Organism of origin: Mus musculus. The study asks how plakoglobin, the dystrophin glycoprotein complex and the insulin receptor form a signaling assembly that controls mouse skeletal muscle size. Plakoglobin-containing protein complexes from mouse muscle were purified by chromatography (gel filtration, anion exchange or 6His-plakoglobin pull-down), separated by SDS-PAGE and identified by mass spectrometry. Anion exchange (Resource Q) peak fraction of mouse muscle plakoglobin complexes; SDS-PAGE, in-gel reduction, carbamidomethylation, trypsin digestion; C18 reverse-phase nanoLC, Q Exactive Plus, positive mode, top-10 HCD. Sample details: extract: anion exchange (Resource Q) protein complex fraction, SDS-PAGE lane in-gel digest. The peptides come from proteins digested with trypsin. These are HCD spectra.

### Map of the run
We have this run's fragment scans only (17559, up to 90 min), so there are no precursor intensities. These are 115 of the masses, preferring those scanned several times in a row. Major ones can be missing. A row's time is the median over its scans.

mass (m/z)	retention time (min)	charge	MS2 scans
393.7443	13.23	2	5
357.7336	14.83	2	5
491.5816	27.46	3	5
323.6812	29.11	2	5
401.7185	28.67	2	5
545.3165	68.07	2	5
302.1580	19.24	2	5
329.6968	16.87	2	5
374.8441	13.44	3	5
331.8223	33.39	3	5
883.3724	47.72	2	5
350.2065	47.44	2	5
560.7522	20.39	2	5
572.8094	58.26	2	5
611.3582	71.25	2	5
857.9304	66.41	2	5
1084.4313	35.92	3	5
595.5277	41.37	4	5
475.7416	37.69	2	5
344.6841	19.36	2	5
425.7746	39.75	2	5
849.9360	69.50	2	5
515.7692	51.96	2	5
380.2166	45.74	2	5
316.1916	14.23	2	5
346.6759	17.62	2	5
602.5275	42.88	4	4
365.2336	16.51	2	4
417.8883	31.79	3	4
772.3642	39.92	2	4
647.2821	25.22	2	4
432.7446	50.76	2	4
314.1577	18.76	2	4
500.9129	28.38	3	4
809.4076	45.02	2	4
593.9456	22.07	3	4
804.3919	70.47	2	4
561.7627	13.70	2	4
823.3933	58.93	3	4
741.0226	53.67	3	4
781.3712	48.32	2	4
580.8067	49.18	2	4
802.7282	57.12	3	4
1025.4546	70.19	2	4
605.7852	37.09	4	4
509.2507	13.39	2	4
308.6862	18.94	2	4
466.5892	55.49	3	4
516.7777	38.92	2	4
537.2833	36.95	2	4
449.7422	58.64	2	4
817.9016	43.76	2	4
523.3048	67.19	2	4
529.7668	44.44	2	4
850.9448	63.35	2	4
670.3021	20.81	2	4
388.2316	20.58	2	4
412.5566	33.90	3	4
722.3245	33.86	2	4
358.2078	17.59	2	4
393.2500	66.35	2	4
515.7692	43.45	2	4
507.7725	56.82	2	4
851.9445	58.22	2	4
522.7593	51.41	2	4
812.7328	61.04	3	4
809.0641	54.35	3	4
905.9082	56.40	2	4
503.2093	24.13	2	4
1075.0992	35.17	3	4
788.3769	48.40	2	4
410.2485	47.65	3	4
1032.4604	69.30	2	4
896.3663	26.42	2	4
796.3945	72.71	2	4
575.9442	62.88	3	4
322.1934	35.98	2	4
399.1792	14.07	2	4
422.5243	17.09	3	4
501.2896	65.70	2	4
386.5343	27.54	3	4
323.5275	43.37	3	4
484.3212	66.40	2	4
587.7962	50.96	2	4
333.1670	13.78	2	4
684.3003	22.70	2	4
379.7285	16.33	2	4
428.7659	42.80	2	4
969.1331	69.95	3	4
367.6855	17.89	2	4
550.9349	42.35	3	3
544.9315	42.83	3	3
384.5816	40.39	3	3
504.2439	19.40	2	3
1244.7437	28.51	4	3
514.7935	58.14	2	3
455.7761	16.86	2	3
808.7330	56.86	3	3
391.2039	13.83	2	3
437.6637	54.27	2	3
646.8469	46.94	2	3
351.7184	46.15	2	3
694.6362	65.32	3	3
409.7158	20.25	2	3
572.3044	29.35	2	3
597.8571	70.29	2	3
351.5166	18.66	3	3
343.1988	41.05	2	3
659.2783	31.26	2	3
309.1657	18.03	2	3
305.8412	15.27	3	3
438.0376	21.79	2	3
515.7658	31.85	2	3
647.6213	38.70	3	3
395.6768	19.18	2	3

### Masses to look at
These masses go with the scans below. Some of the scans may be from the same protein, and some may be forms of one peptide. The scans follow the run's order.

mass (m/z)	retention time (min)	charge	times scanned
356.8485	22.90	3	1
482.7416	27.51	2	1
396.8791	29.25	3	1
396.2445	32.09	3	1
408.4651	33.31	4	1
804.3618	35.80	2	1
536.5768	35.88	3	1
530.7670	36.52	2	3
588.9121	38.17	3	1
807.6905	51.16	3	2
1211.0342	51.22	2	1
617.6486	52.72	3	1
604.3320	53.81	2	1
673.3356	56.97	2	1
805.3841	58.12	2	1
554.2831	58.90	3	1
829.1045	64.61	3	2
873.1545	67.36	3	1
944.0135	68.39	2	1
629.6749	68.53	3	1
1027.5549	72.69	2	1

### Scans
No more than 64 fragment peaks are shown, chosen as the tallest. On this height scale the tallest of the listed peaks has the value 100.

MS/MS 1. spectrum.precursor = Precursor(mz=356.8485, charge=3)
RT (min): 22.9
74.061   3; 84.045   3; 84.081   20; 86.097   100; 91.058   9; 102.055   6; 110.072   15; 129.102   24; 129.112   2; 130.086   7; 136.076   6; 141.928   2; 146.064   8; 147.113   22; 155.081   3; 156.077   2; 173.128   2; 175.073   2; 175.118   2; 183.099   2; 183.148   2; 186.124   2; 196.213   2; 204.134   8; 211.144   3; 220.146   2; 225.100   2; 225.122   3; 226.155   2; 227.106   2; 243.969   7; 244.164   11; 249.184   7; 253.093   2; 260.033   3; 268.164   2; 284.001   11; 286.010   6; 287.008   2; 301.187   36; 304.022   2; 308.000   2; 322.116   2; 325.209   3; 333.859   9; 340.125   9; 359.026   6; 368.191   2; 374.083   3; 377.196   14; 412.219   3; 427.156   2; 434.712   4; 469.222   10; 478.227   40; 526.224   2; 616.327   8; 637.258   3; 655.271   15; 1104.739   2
Peptide: LSDHSVEPGK, probability 0.99
Protein: Titin (Ttn, A2ASS6)
Ions assigned: y1++ = 74.061; immonium E-H2O = 84.045; immonium K-NH3 = 84.081; immonium L/I = 86.097; immonium E = 102.055; immonium H = 110.072; y1-H2O = 129.102; y1-NH3 = 130.086; y1 = 147.113; internal PG = 155.081; a2 = 173.128; y2-H2O = 186.124; y2 = 204.134; internal HS = 225.100; b4++ = 227.106; internal DH = 253.093; y3 = 301.187; internal SDH-H2O = 322.116; internal SDH = 340.125; y7-H2O++ = 368.191; y7++ = 377.196; y4-H2O = 412.219; internal SDHS = 427.156; y8++ = 434.712; y9-H2O++ = 469.222; y9++ = 478.227; y6 = 616.327

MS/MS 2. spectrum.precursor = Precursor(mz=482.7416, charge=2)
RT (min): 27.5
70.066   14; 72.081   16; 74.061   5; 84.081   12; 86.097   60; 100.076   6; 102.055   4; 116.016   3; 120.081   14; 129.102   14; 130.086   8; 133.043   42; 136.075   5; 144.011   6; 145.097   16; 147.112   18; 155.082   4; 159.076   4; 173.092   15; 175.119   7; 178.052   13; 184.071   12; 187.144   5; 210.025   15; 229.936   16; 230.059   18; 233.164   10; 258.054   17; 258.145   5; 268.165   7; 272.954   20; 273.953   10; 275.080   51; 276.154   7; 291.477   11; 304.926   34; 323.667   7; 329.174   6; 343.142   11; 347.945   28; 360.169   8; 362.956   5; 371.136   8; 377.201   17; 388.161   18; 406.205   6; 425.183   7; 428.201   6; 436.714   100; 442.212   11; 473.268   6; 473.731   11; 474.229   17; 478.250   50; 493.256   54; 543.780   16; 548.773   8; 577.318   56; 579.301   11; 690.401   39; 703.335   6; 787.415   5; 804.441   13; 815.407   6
Peptide: C(cam)NIVTTEK, probability 0.99
Protein: Titin (Ttn, A2ASS6)
Ions assigned: immonium V = 72.081; immonium T = 74.061; immonium K-NH3 = 84.081; immonium L/I = 86.097; immonium E = 102.055; y1-H2O = 129.102; y1-NH3 = 130.086; a1 = 133.043; y1 = 147.112; b2-NH3 = 258.054; y2-H2O = 258.145; b2 = 275.080; y2 = 276.154; a3 = 360.169; b3-NH3 = 371.136; y3 = 377.201; b3 = 388.161; prec-H2O++ = 473.731; prec-NH3++ = 474.229; y4 = 478.250; y5 = 577.318; y6 = 690.401; y7-NH3 = 787.415; y7 = 804.441

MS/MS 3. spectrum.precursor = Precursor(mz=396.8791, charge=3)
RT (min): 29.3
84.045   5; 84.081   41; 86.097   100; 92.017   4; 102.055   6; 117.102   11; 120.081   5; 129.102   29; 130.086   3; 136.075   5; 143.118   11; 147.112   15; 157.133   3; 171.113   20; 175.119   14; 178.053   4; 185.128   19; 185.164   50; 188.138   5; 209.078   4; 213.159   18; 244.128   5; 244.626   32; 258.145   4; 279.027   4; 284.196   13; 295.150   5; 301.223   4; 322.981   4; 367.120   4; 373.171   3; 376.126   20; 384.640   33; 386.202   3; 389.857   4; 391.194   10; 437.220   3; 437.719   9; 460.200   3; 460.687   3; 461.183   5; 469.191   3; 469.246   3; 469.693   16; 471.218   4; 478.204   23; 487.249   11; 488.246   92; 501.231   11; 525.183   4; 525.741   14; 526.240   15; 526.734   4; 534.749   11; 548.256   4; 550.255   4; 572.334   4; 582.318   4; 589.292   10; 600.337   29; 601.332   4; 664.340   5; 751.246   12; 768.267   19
Peptide: KDGVSITPSER, probability 0.99
Protein: Titin (Ttn, A2ASS6)
Ions assigned: immonium E-H2O = 84.045; immonium K-NH3 = 84.081; immonium L/I = 86.097; immonium E = 102.055; y1 = 175.119; b2 = 244.128; y4++ = 244.626; y5++ = 295.150; y7-H2O++ = 386.202; y3 = 391.194; y4-NH3 = 471.218; b5 = 487.249; y4 = 488.246; b6-H2O = 582.318; y5 = 589.292; b6 = 600.337

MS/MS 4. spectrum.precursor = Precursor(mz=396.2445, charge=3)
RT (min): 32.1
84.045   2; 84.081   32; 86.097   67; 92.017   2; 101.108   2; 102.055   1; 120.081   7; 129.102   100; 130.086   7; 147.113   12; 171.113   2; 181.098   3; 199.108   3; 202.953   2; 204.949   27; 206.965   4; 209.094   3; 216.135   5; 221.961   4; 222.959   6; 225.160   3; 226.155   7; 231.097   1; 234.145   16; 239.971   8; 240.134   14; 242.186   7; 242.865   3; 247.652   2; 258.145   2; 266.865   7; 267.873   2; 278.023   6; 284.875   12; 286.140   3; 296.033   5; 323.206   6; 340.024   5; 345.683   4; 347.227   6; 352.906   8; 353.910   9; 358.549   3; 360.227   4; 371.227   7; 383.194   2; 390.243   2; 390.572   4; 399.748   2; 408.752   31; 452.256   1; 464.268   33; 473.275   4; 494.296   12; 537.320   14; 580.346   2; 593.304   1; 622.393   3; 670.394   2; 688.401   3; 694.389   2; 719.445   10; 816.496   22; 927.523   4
Peptide: LKEPPKFISK, probability 0.99
Protein: Titin (Ttn, A2ASS6)
Ions assigned: immonium E-H2O = 84.045; immonium K-NH3 = 84.081; immonium L/I = 86.097; immonium K = 101.108; immonium E = 102.055; immonium F = 120.081; y1-H2O = 129.102; y1-NH3 = 130.086; y1 = 147.113; y2-H2O = 216.135; b2-NH3 = 225.160; internal PK = 226.155; y2 = 234.145; internal KE-H2O = 240.134; b2 = 242.186; y4++ = 247.652; internal KE = 258.145; internal PPK = 323.206; y3 = 347.227; y9+++ = 358.549; y6++ = 360.227; b3 = 371.227; prec-H2O+++ = 390.243; prec-NH3+++ = 390.572; y7-H2O++ = 399.748; y7++ = 408.752; y8-H2O++ = 464.268; y8++ = 473.275; y4 = 494.296; y9++ = 537.320; y5 = 622.393; internal PPKFIS = 670.394; y6 = 719.445; y7 = 816.496; y8-H2O = 927.523

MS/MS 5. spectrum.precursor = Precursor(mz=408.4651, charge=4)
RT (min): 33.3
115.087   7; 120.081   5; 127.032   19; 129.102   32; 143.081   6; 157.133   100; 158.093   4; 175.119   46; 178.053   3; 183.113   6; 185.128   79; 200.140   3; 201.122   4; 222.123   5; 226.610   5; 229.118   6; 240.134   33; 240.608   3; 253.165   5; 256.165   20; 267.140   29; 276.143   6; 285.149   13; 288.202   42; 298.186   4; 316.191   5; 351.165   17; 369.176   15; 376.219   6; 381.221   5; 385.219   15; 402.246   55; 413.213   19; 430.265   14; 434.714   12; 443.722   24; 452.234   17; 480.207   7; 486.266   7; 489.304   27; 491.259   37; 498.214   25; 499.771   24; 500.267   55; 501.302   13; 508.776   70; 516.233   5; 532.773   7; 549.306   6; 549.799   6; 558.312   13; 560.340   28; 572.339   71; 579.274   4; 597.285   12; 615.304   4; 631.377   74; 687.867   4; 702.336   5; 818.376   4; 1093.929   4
Peptide: EKEEVIRESENIR, probability 0.99
Protein: Titin (Ttn, A2ASS6)
Ions assigned: y1-NH3 = 158.093; y1 = 175.119; b2-H2O = 240.134; y2 = 288.202; b3-H2O = 369.176; y3-NH3 = 385.219; y3 = 402.246; y7-NH3++ = 443.722; y7++ = 452.234; internal IRES = 486.266; b4-H2O = 498.214; y8-H2O++ = 499.771; y8-NH3++ = 500.267; y8++ = 508.776; b4 = 516.233; y9-H2O++ = 549.306; y9-NH3++ = 549.799; y9++ = 558.312; b5-H2O = 597.285; b5 = 615.304

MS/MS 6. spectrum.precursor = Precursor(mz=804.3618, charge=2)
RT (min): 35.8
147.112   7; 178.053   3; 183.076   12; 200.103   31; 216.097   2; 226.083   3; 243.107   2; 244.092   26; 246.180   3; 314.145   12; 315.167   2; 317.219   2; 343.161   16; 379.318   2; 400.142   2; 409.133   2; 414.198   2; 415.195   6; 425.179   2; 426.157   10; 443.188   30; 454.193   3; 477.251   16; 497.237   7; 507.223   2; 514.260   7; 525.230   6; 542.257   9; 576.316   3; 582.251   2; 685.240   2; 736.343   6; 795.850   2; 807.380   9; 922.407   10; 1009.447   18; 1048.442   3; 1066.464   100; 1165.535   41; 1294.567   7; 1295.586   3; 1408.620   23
Peptide: AQNEVGSDAC(cam)VC(cam)AVK, probability 0.99
Protein: Titin (Ttn, A2ASS6)
Ions assigned: y1 = 147.112; b2-NH3 = 183.076; b2 = 200.103; internal NE-CO = 216.097; internal NE-H2O = 226.083; internal QN = 243.107; internal NE = 244.092; y2 = 246.180; b3 = 314.145; y3 = 317.219; internal NEV = 343.161; a4 = 415.195; b4-H2O = 425.179; b4-NH3 = 426.157; b4 = 443.188; y4 = 477.251; a5 = 514.260; b5-NH3 = 525.230; b5 = 542.257; y5 = 576.316; b6-NH3 = 582.251; y6 = 736.343; prec-NH3++ = 795.850; y7 = 807.380; y8 = 922.407; y9 = 1009.447; y10-H2O = 1048.442; y10 = 1066.464; y11 = 1165.535; y12 = 1294.567; y13 = 1408.620

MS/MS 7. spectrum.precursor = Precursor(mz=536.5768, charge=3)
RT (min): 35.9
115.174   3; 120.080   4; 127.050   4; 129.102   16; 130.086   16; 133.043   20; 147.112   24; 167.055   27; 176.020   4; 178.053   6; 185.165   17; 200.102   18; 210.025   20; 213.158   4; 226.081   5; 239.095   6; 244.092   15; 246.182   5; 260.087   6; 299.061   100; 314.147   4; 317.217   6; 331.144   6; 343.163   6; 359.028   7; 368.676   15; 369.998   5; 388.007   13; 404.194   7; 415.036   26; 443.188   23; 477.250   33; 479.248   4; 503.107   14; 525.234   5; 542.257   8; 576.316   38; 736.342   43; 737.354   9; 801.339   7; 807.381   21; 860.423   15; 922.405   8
The same neutral mass as scan 6, in a different charge state and at about the same time. Recurring here: that scan's y1, y2, y3, y4, y5, y6, y7 and y8.
Peptide: AQNEVGSDAC(cam)VC(cam)AVK, probability 0.99
Protein: Titin (Ttn, A2ASS6)
Ions assigned: y1-H2O = 129.102; y1-NH3 = 130.086; immonium C(cam) = 133.043; y1 = 147.112; b2 = 200.102; internal NE-H2O = 226.081; internal NE = 244.092; y2 = 246.182; internal GSD = 260.087; b3 = 314.147; y3 = 317.217; internal AC(cam)V = 331.144; internal NEV = 343.163; y6++ = 368.676; y7++ = 404.194; b4 = 443.188; y4 = 477.250; b5-NH3 = 525.234; b5 = 542.257; y5 = 576.316; y6 = 736.342; b8 = 801.339; y7 = 807.381; y8 = 922.405

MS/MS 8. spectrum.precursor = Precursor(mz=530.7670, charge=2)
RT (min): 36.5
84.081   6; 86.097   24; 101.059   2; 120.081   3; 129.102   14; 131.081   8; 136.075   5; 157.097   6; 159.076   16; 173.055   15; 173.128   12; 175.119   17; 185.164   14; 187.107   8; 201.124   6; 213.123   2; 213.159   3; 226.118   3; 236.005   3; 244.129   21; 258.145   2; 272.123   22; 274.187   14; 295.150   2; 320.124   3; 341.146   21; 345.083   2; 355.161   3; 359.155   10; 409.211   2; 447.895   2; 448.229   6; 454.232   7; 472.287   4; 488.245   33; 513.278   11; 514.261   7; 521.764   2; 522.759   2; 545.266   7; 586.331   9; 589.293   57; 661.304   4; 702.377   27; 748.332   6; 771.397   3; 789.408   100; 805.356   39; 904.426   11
Compared with scan 3, this peptide measures about 128.10 Da lighter. Shared peaks include that scan's y1, y4, y5 and y5++. Shifted by that mass: scan 3's b5 to 359.155 (b4 here).
Peptide: DGVSITPSER, probability 0.99
Protein: Titin (Ttn, A2ASS6)
Ions assigned: immonium L/I = 86.097; internal GV-CO = 129.102; internal GV = 157.097; b2 = 173.055; internal SI-CO = 173.128; y1 = 175.119; internal VS = 187.107; internal SI = 201.124; a3 = 244.129; b3 = 272.123; y5++ = 295.150; b4-H2O = 341.146; b4 = 359.155; b5-H2O = 454.232; y4 = 488.245; prec-H2O++ = 521.764; y5 = 589.293; y6 = 702.377; y7-H2O = 771.397; y7 = 789.408

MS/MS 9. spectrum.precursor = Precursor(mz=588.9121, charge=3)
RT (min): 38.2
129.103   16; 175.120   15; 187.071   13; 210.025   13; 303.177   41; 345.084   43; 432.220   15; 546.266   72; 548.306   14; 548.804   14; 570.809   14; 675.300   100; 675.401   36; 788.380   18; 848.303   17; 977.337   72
Peptide: GDAGHYSC(cam)EIENEAGR, probability 0.90
Protein: Titin (Ttn, A2ASS6)
Ions assigned: y1 = 175.120; internal DA = 187.071; y3 = 303.177; y4 = 432.220; y5 = 546.266; y6 = 675.300; y7 = 788.380; b8 = 848.303; b9 = 977.337

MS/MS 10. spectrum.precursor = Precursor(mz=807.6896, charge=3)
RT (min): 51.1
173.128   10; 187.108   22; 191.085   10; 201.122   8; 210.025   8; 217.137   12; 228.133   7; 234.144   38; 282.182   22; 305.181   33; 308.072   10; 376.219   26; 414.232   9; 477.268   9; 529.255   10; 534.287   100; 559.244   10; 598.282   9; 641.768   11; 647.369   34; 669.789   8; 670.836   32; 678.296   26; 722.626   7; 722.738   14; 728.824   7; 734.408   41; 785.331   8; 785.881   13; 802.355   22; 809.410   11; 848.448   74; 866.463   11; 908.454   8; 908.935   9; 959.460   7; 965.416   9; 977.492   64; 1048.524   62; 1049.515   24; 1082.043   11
Peptide: VSINDSGEYTC(cam)M(ox)AENSIGTAASK, probability 0.99
Protein: Titin (Ttn, A2ASS6)
Ions assigned: internal SI-CO = 173.128; b2 = 187.108; internal SI = 201.122; internal IN = 228.133; y2 = 234.144; b3-H2O = 282.182; y3 = 305.181; internal C(cam)M(ox) = 308.072; y4 = 376.219; b4 = 414.232; y5 = 477.268; b5 = 529.255; y6 = 534.287; y12++ = 598.282; y7 = 647.369; y13-NH3++ = 669.789; y13++ = 678.296; y14++ = 728.824; y8 = 734.408; b8-NH3 = 785.331; b8 = 802.355; y9 = 848.448; b9 = 965.416; y10 = 977.492; y11 = 1048.524

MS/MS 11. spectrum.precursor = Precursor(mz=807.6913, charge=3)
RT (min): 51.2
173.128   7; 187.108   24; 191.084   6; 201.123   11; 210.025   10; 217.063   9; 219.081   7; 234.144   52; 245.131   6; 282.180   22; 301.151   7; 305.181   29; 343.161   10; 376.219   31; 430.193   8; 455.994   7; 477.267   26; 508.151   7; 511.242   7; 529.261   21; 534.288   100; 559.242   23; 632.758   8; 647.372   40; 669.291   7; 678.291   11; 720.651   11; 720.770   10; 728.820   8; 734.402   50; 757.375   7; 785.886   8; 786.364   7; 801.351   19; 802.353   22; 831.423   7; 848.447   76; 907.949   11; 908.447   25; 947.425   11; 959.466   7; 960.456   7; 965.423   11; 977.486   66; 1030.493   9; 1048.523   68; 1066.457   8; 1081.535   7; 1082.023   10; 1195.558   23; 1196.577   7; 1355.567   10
The same precursor as scan 10 and at about the same time. Recurring here: scan 10's y6, y7, y8, y9, y10, y11, y13++ and y14++.
Peptide: VSINDSGEYTC(cam)M(ox)AENSIGTAASK, probability 0.99
Protein: Titin (Ttn, A2ASS6)
Ions assigned: internal SI-CO = 173.128; b2 = 187.108; internal M(ox)A-CO = 191.084; internal SI = 201.123; internal M(ox)A = 219.081; y2 = 234.144; b3-H2O = 282.180; internal GTAA = 301.151; y3 = 305.181; internal IND = 343.161; y4 = 376.219; internal SIND = 430.193; y5 = 477.267; internal C(cam)M(ox)AE = 508.151; b5 = 529.261; y6 = 534.288; y7 = 647.372; y13-H2O++ = 669.291; y13++ = 678.291; y14++ = 728.820; y8 = 734.402; y15-H2O++ = 801.351; b8 = 802.353; y9-NH3 = 831.423; y9 = 848.447; y10-H2O = 959.466; y10-NH3 = 960.456; b9 = 965.423; y10 = 977.486; y11 = 1048.523; b10 = 1066.457; y12 = 1195.558

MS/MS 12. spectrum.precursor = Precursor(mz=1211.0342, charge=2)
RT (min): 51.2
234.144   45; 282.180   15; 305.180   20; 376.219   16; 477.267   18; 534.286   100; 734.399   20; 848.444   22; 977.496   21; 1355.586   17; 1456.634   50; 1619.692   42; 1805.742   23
Same neutral mass as scan 11, at another charge and at about the same time. Recurring here: scan 11's y2, y3, y4, y5, y6, y8, y9 and y10.
Peptide: VSINDSGEYTC(cam)M(ox)AENSIGTAASK, probability 0.99
Protein: Titin (Ttn, A2ASS6)
Ions assigned: y2 = 234.144; b3-H2O = 282.180; y3 = 305.180; y4 = 376.219; y5 = 477.267; y6 = 534.286; y8 = 734.399; y9 = 848.444; y10 = 977.496; y13 = 1355.586; y14 = 1456.634; y15 = 1619.692; y17 = 1805.742

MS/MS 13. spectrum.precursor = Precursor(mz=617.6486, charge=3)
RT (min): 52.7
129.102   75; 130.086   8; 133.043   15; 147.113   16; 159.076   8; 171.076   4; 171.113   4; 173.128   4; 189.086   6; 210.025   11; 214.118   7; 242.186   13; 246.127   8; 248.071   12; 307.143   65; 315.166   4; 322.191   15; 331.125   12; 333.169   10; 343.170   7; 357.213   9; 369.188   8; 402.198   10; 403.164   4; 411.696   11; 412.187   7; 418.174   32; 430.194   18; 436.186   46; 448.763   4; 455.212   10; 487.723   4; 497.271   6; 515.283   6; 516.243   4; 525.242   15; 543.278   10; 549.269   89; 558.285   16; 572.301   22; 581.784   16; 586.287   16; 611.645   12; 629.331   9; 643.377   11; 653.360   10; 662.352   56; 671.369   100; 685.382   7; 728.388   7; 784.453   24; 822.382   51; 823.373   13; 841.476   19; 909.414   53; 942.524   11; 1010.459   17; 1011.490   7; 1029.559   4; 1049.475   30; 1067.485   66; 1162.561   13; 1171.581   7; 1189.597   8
Peptide: LKDTGGVLGTSC(cam)ILEC(cam)K, probability 0.99
Protein: Titin (Ttn, A2ASS6)
Ions assigned: y1-H2O = 129.102; y1-NH3 = 130.086; immonium C(cam) = 133.043; y1 = 147.113; internal TG = 159.076; internal TS-H2O = 171.076; internal LG = 171.113; internal TS = 189.086; internal GGV = 214.118; b2 = 242.186; internal SC(cam) = 248.071; y2 = 307.143; internal TGGV = 315.166; internal DTGG = 331.125; b3 = 357.213; internal KDTG = 402.198; internal LEC(cam) = 403.164; y6++ = 411.696; y3-H2O = 418.174; y3 = 436.186; y7++ = 455.212; b5-H2O = 497.271; b5 = 515.283; y9-H2O++ = 525.242; y4 = 549.269; b6 = 572.301; y10-H2O++ = 581.784; b12-H2O++ = 586.287; prec-H2O+++ = 611.645; a7 = 643.377; b7-H2O = 653.360; y5 = 662.352; b7 = 671.369; b8 = 784.453; y6 = 822.382; b9 = 841.476; y7 = 909.414; b10 = 942.524; y8 = 1010.459; b11 = 1029.559; y9-H2O = 1049.475; y9 = 1067.485; y10-H2O = 1162.561; b12-H2O = 1171.581; b12 = 1189.597

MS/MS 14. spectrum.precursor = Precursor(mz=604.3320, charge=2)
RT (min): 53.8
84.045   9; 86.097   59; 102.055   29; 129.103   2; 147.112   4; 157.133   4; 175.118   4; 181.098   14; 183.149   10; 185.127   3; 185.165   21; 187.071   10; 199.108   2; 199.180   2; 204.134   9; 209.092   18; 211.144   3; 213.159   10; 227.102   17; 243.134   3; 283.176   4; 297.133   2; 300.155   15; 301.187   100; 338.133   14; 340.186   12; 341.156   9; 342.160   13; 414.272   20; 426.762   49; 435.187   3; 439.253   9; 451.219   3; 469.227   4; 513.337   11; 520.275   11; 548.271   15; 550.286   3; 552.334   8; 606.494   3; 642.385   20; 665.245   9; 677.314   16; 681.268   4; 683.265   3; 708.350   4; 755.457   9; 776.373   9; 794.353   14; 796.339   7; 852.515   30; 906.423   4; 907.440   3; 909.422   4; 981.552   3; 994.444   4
Peptide: EPEPLEVLPGK, probability 0.99
Protein: Titin (Ttn, A2ASS6)
Ions assigned: immonium E-H2O = 84.045; immonium L/I = 86.097; a1 = 102.055; y1-H2O = 129.103; y1 = 147.112; internal PL-CO = 183.149; internal VL-CO = 185.165; a2 = 199.108; y2 = 204.134; b2-H2O = 209.092; internal PL = 211.144; internal VL = 213.159; b2 = 227.102; internal LE = 243.134; y3-H2O = 283.176; y3 = 301.187; b3-H2O = 338.133; internal EPL = 340.186; y4 = 414.272; y8++ = 426.762; b4-H2O = 435.187; internal PLEV = 439.253; internal EPLE = 469.227; y5 = 513.337; b5-H2O = 548.271; internal PLEVL = 552.334; y6 = 642.385; b6-H2O = 677.314; y7 = 755.457; b7-H2O = 776.373; y8 = 852.515; y9 = 981.552

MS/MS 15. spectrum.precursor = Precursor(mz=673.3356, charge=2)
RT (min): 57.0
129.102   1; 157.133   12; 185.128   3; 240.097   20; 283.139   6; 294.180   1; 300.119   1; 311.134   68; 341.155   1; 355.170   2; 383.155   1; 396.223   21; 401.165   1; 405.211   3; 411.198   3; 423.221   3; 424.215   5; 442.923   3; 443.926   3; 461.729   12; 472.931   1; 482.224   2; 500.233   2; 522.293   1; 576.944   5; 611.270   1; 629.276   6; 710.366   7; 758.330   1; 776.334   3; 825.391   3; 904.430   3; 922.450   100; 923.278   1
Peptide: (pyro)-QQAIPDSTVEFK, probability 0.99
Protein: Titin (Ttn, A2ASS6)
Ions assigned: y1-H2O = 129.102; internal AI-CO = 157.133; internal AI = 185.128; b2 = 240.097; a3 = 283.139; y2 = 294.180; internal PDS = 300.119; b3 = 311.134; a4 = 396.223; internal PDST = 401.165; y3-H2O = 405.211; y3 = 423.221; b4 = 424.215; y8++ = 461.729; internal PDSTV = 500.233; y4 = 522.293; internal PDSTVE = 629.276; y6 = 710.366; y7 = 825.391; y8-H2O = 904.430; y8 = 922.450

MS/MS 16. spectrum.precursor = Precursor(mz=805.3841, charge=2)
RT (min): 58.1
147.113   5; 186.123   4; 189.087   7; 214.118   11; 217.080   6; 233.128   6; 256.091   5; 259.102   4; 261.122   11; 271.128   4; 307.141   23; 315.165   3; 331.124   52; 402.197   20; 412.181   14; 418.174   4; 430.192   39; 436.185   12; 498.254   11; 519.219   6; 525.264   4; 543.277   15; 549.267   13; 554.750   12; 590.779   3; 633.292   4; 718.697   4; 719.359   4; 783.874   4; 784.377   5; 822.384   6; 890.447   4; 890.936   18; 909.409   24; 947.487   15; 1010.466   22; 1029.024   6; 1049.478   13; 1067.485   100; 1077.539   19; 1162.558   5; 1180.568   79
Compared with scan 13, the neutral mass is about 241.17 Da lighter. Recurring here: that scan's y1, y2, y3, y4, y6, y7, y8 and y9. Shifted by that mass: that scan's b6 to 331.124 (b4 here), b7 to 430.192 (b5 here), b8 to 543.277 (b6 here).
Peptide: DTGGVLGTSC(cam)ILEC(cam)K, probability 0.99
Protein: Titin (Ttn, A2ASS6)
Ions assigned: y1 = 147.113; a2 = 189.087; internal GGV = 214.118; b2 = 217.080; b3-H2O = 256.091; y2 = 307.141; internal TGGV = 315.165; b4 = 331.124; a5 = 402.197; b5-H2O = 412.181; y3-H2O = 418.174; b5 = 430.192; y3 = 436.185; b6-H2O = 525.264; b6 = 543.277; y4 = 549.267; y10++ = 590.779; y6 = 822.384; y7 = 909.409; y8 = 1010.466; y9-H2O = 1049.478; y9 = 1067.485; y10-H2O = 1162.558; y10 = 1180.568

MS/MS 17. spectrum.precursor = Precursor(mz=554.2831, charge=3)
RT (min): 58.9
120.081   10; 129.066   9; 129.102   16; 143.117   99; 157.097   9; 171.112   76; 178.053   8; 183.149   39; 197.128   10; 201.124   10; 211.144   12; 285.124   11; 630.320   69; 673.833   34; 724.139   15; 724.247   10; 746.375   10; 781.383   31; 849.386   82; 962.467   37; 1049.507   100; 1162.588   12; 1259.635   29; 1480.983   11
Peptide: VAGSSPISIAW(diox)FHEK, probability 0.85; alternatively other, probability 0.15
Protein: Titin (Ttn, A2ASS6)
Ions assigned: immonium F = 120.081; internal AG = 129.066; y1-H2O = 129.102; a2 = 143.117; b2 = 171.112; internal PI-CO = 183.149; internal IS = 201.124; internal PI = 211.144; y10++ = 630.320; y11++ = 673.833; y14++ = 781.383; y6 = 849.386; y7 = 962.467; y8 = 1049.507; y9 = 1162.588; y10 = 1259.635

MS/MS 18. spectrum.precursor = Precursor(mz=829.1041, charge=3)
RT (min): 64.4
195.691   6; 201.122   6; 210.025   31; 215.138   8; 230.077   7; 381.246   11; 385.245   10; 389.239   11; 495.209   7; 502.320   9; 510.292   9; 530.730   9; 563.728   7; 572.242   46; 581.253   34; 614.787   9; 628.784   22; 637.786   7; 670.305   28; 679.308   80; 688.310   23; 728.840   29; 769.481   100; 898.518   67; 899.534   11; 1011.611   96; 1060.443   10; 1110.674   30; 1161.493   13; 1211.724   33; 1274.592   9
Peptide: NDGGVRENM(ox)ATLTVLEPAVIIEK, probability 0.99
Protein: Titin (Ttn, A2ASS6)
Ions assigned: internal TV = 201.122; internal TL = 215.138; b2 = 230.077; y7++ = 385.245; y3 = 389.239; b9++ = 495.209; y4 = 502.320; b10++ = 530.730; b11-H2O++ = 572.242; b11++ = 581.253; b12-H2O++ = 628.784; b12++ = 637.786; b13-H2O++ = 679.308; b13++ = 688.310; b14-H2O++ = 728.840; y7 = 769.481; y8 = 898.518; y9 = 1011.611; b10 = 1060.443; y10 = 1110.674; b11 = 1161.493; y11 = 1211.724; b12 = 1274.592

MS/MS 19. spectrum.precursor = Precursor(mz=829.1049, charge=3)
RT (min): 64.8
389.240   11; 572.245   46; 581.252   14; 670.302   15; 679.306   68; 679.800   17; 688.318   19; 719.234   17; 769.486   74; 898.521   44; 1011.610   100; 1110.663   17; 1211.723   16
Same precursor as scan 18 and at about the same time. Shared peaks include scan 18's b11++, b13++, y3, y7, y8, y9 and y11.
Peptide: NDGGVRENM(ox)ATLTVLEPAVIIEK, probability 0.90
Protein: Titin (Ttn, A2ASS6)
Ions assigned: y3 = 389.240; b11-H2O++ = 572.245; b11++ = 581.252; b13-H2O++ = 679.306; b13-NH3++ = 679.800; b13++ = 688.318; y7 = 769.486; y8 = 898.521; y9 = 1011.610; y11 = 1211.723

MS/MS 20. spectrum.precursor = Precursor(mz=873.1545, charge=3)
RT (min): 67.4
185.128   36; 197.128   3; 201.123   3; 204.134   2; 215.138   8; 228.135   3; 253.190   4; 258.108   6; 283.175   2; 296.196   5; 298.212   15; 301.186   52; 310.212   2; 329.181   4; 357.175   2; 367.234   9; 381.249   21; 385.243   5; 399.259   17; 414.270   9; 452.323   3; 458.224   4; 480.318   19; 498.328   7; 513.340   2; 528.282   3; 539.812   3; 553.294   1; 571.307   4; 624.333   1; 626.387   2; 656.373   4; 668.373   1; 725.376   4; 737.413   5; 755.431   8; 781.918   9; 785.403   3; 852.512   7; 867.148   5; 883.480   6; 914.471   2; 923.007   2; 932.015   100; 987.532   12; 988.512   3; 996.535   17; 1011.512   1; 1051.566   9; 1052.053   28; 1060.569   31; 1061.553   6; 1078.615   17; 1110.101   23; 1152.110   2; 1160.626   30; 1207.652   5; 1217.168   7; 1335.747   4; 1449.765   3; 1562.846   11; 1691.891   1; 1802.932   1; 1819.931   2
Relative to scan 14, the neutral mass is about 1409.79 Da heavier. The peaks in common include scan 14's y2, y3, y4, y5 and y8.
Peptide: ALLTVQEPPSFVKEPEPLEVLPGK, probability 0.99
Protein: Titin (Ttn, A2ASS6)
Ions assigned: b2 = 185.128; internal LT-H2O = 197.128; internal TV = 201.123; y2 = 204.134; internal LT = 215.138; internal VQ = 228.135; internal QE = 258.108; y3-H2O = 283.175; b3 = 298.212; y3 = 301.186; internal VLP = 310.212; internal TVQ = 329.181; internal VQE = 357.175; internal VLPG = 367.234; b4-H2O = 381.249; b4 = 399.259; y4 = 414.270; internal TVQE = 458.224; b5-H2O = 480.318; b5 = 498.328; y5 = 513.340; internal PPSFV = 528.282; y10++ = 539.812; b6 = 626.387; internal PPSFVK = 656.373; y12++ = 668.373; b7-H2O = 737.413; b7 = 755.431; y8 = 852.512; prec-H2O+++ = 867.148; b16++ = 883.480; y18-H2O++ = 987.532; y18++ = 996.535; y19-H2O++ = 1051.566; y19-NH3++ = 1052.053; y19++ = 1060.569; y10 = 1078.615; y20++ = 1110.101; y21-NH3++ = 1152.110; y21++ = 1160.626; y11 = 1207.652; y22++ = 1217.168; y12 = 1335.747

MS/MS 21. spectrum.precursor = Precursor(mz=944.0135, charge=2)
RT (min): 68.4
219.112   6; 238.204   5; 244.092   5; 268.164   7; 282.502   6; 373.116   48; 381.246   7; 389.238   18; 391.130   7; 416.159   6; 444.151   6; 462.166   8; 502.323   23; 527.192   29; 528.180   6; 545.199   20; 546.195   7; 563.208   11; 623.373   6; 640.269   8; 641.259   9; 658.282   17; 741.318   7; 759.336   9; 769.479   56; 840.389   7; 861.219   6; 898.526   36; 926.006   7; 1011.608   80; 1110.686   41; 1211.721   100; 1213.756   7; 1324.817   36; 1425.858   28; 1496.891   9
Against scan 18, the neutral mass is about 598.28 Da lighter. Shared peaks include that scan's y3, y4, y7, y8, y9, y10 and y11. Shifted by that mass: that scan's b10 to 462.166 (b4 here), b11 to 563.208 (b5 here).
Peptide: ENM(ox)ATLTVLEPAVIIEK, probability 0.99
Protein: Titin (Ttn, A2ASS6)
Ions assigned: b2 = 244.092; internal PAV = 268.164; b3-H2O = 373.116; internal PAVI = 381.246; y3 = 389.238; b3 = 391.130; b4-H2O = 444.151; b4 = 462.166; y4 = 502.323; b5-H2O = 545.199; b5 = 563.208; internal PAVIIE = 623.373; b6-H2O = 658.282; b7-H2O = 759.336; y7 = 769.479; y8 = 898.526; y9 = 1011.608; y10 = 1110.686; y11 = 1211.721; y12 = 1324.817; y13 = 1425.858; y14 = 1496.891

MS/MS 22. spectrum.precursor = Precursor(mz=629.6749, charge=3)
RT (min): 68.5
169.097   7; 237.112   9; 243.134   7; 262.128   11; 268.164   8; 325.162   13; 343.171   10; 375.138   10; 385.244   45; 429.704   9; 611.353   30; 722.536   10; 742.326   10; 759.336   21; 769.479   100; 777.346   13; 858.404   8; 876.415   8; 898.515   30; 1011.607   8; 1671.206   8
Same neutral mass as scan 21, in a different charge state and at about the same time. Shared peaks include scan 21's y7, y8 and y9.
Peptide: ENM(ox)ATLTVLEPAVIIEK, probability 0.90
Protein: Titin (Ttn, A2ASS6)
Ions assigned: internal PA = 169.097; internal LE = 243.134; internal PAV = 268.164; y7++ = 385.244; b7-H2O = 759.336; y7 = 769.479; b7 = 777.346; b8-H2O = 858.404; b8 = 876.415; y8 = 898.515; y9 = 1011.607

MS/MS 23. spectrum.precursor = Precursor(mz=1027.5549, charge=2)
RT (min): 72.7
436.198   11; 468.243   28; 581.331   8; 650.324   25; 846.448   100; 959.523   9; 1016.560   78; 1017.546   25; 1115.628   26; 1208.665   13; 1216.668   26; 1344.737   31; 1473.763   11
Peptide: (pyro)-QLKDIEQTVGLPVTLTC(cam)R, probability 0.99
Protein: Titin (Ttn, A2ASS6)
Ions assigned: y3 = 436.198; b4 = 468.243; b5 = 581.331; y5 = 650.324; y7 = 846.448; y8 = 959.523; y9 = 1016.560; y10 = 1115.628; b11 = 1208.665; y11 = 1216.668; y12 = 1344.737; y13 = 1473.763

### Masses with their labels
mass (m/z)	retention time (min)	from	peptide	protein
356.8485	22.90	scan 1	LSDHSVEPGK	Ttn
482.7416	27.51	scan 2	C(cam)NIVTTEK	Ttn
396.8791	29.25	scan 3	KDGVSITPSER	Ttn
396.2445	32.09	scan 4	LKEPPKFISK	Ttn
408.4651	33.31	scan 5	EKEEVIRESENIR	Ttn
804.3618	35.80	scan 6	AQNEVGSDAC(cam)VC(cam)AVK	Ttn
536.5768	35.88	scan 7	AQNEVGSDAC(cam)VC(cam)AVK	Ttn
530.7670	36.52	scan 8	DGVSITPSER	Ttn
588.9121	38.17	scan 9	GDAGHYSC(cam)EIENEAGR	Ttn
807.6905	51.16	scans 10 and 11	VSINDSGEYTC(cam)M(ox)AENSIGTAASK	Ttn
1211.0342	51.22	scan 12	VSINDSGEYTC(cam)M(ox)AENSIGTAASK	Ttn
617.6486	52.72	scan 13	LKDTGGVLGTSC(cam)ILEC(cam)K	Ttn
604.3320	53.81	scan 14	EPEPLEVLPGK	Ttn
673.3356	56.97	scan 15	(pyro)-QQAIPDSTVEFK	Ttn
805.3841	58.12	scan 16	DTGGVLGTSC(cam)ILEC(cam)K	Ttn
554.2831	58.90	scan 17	VAGSSPISIAW(diox)FHEK	Ttn
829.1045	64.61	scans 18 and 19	NDGGVRENM(ox)ATLTVLEPAVIIEK	Ttn
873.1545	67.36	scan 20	ALLTVQEPPSFVKEPEPLEVLPGK	Ttn
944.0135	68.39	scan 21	ENM(ox)ATLTVLEPAVIIEK	Ttn
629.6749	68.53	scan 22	ENM(ox)ATLTVLEPAVIIEK	Ttn
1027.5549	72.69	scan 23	(pyro)-QLKDIEQTVGLPVTLTC(cam)R	Ttn

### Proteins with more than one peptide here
- Scans 1, 2, 3, 4, 5, 6, 7, 8, 9, 10, 11, 12, 13, 14, 15, 16, 17, 18, 19, 20, 21, 22 and 23: 18 peptides of Titin (Ttn, A2ASS6). These scans cover residues 6227-6238, 6479-6503, 6534-6546, 6575-6597, 6694-6725, 6773-6796, 6880-6889, 6909-6927, 6939-6954, 7029-7051 and 7068-7085 of its 35213 residues.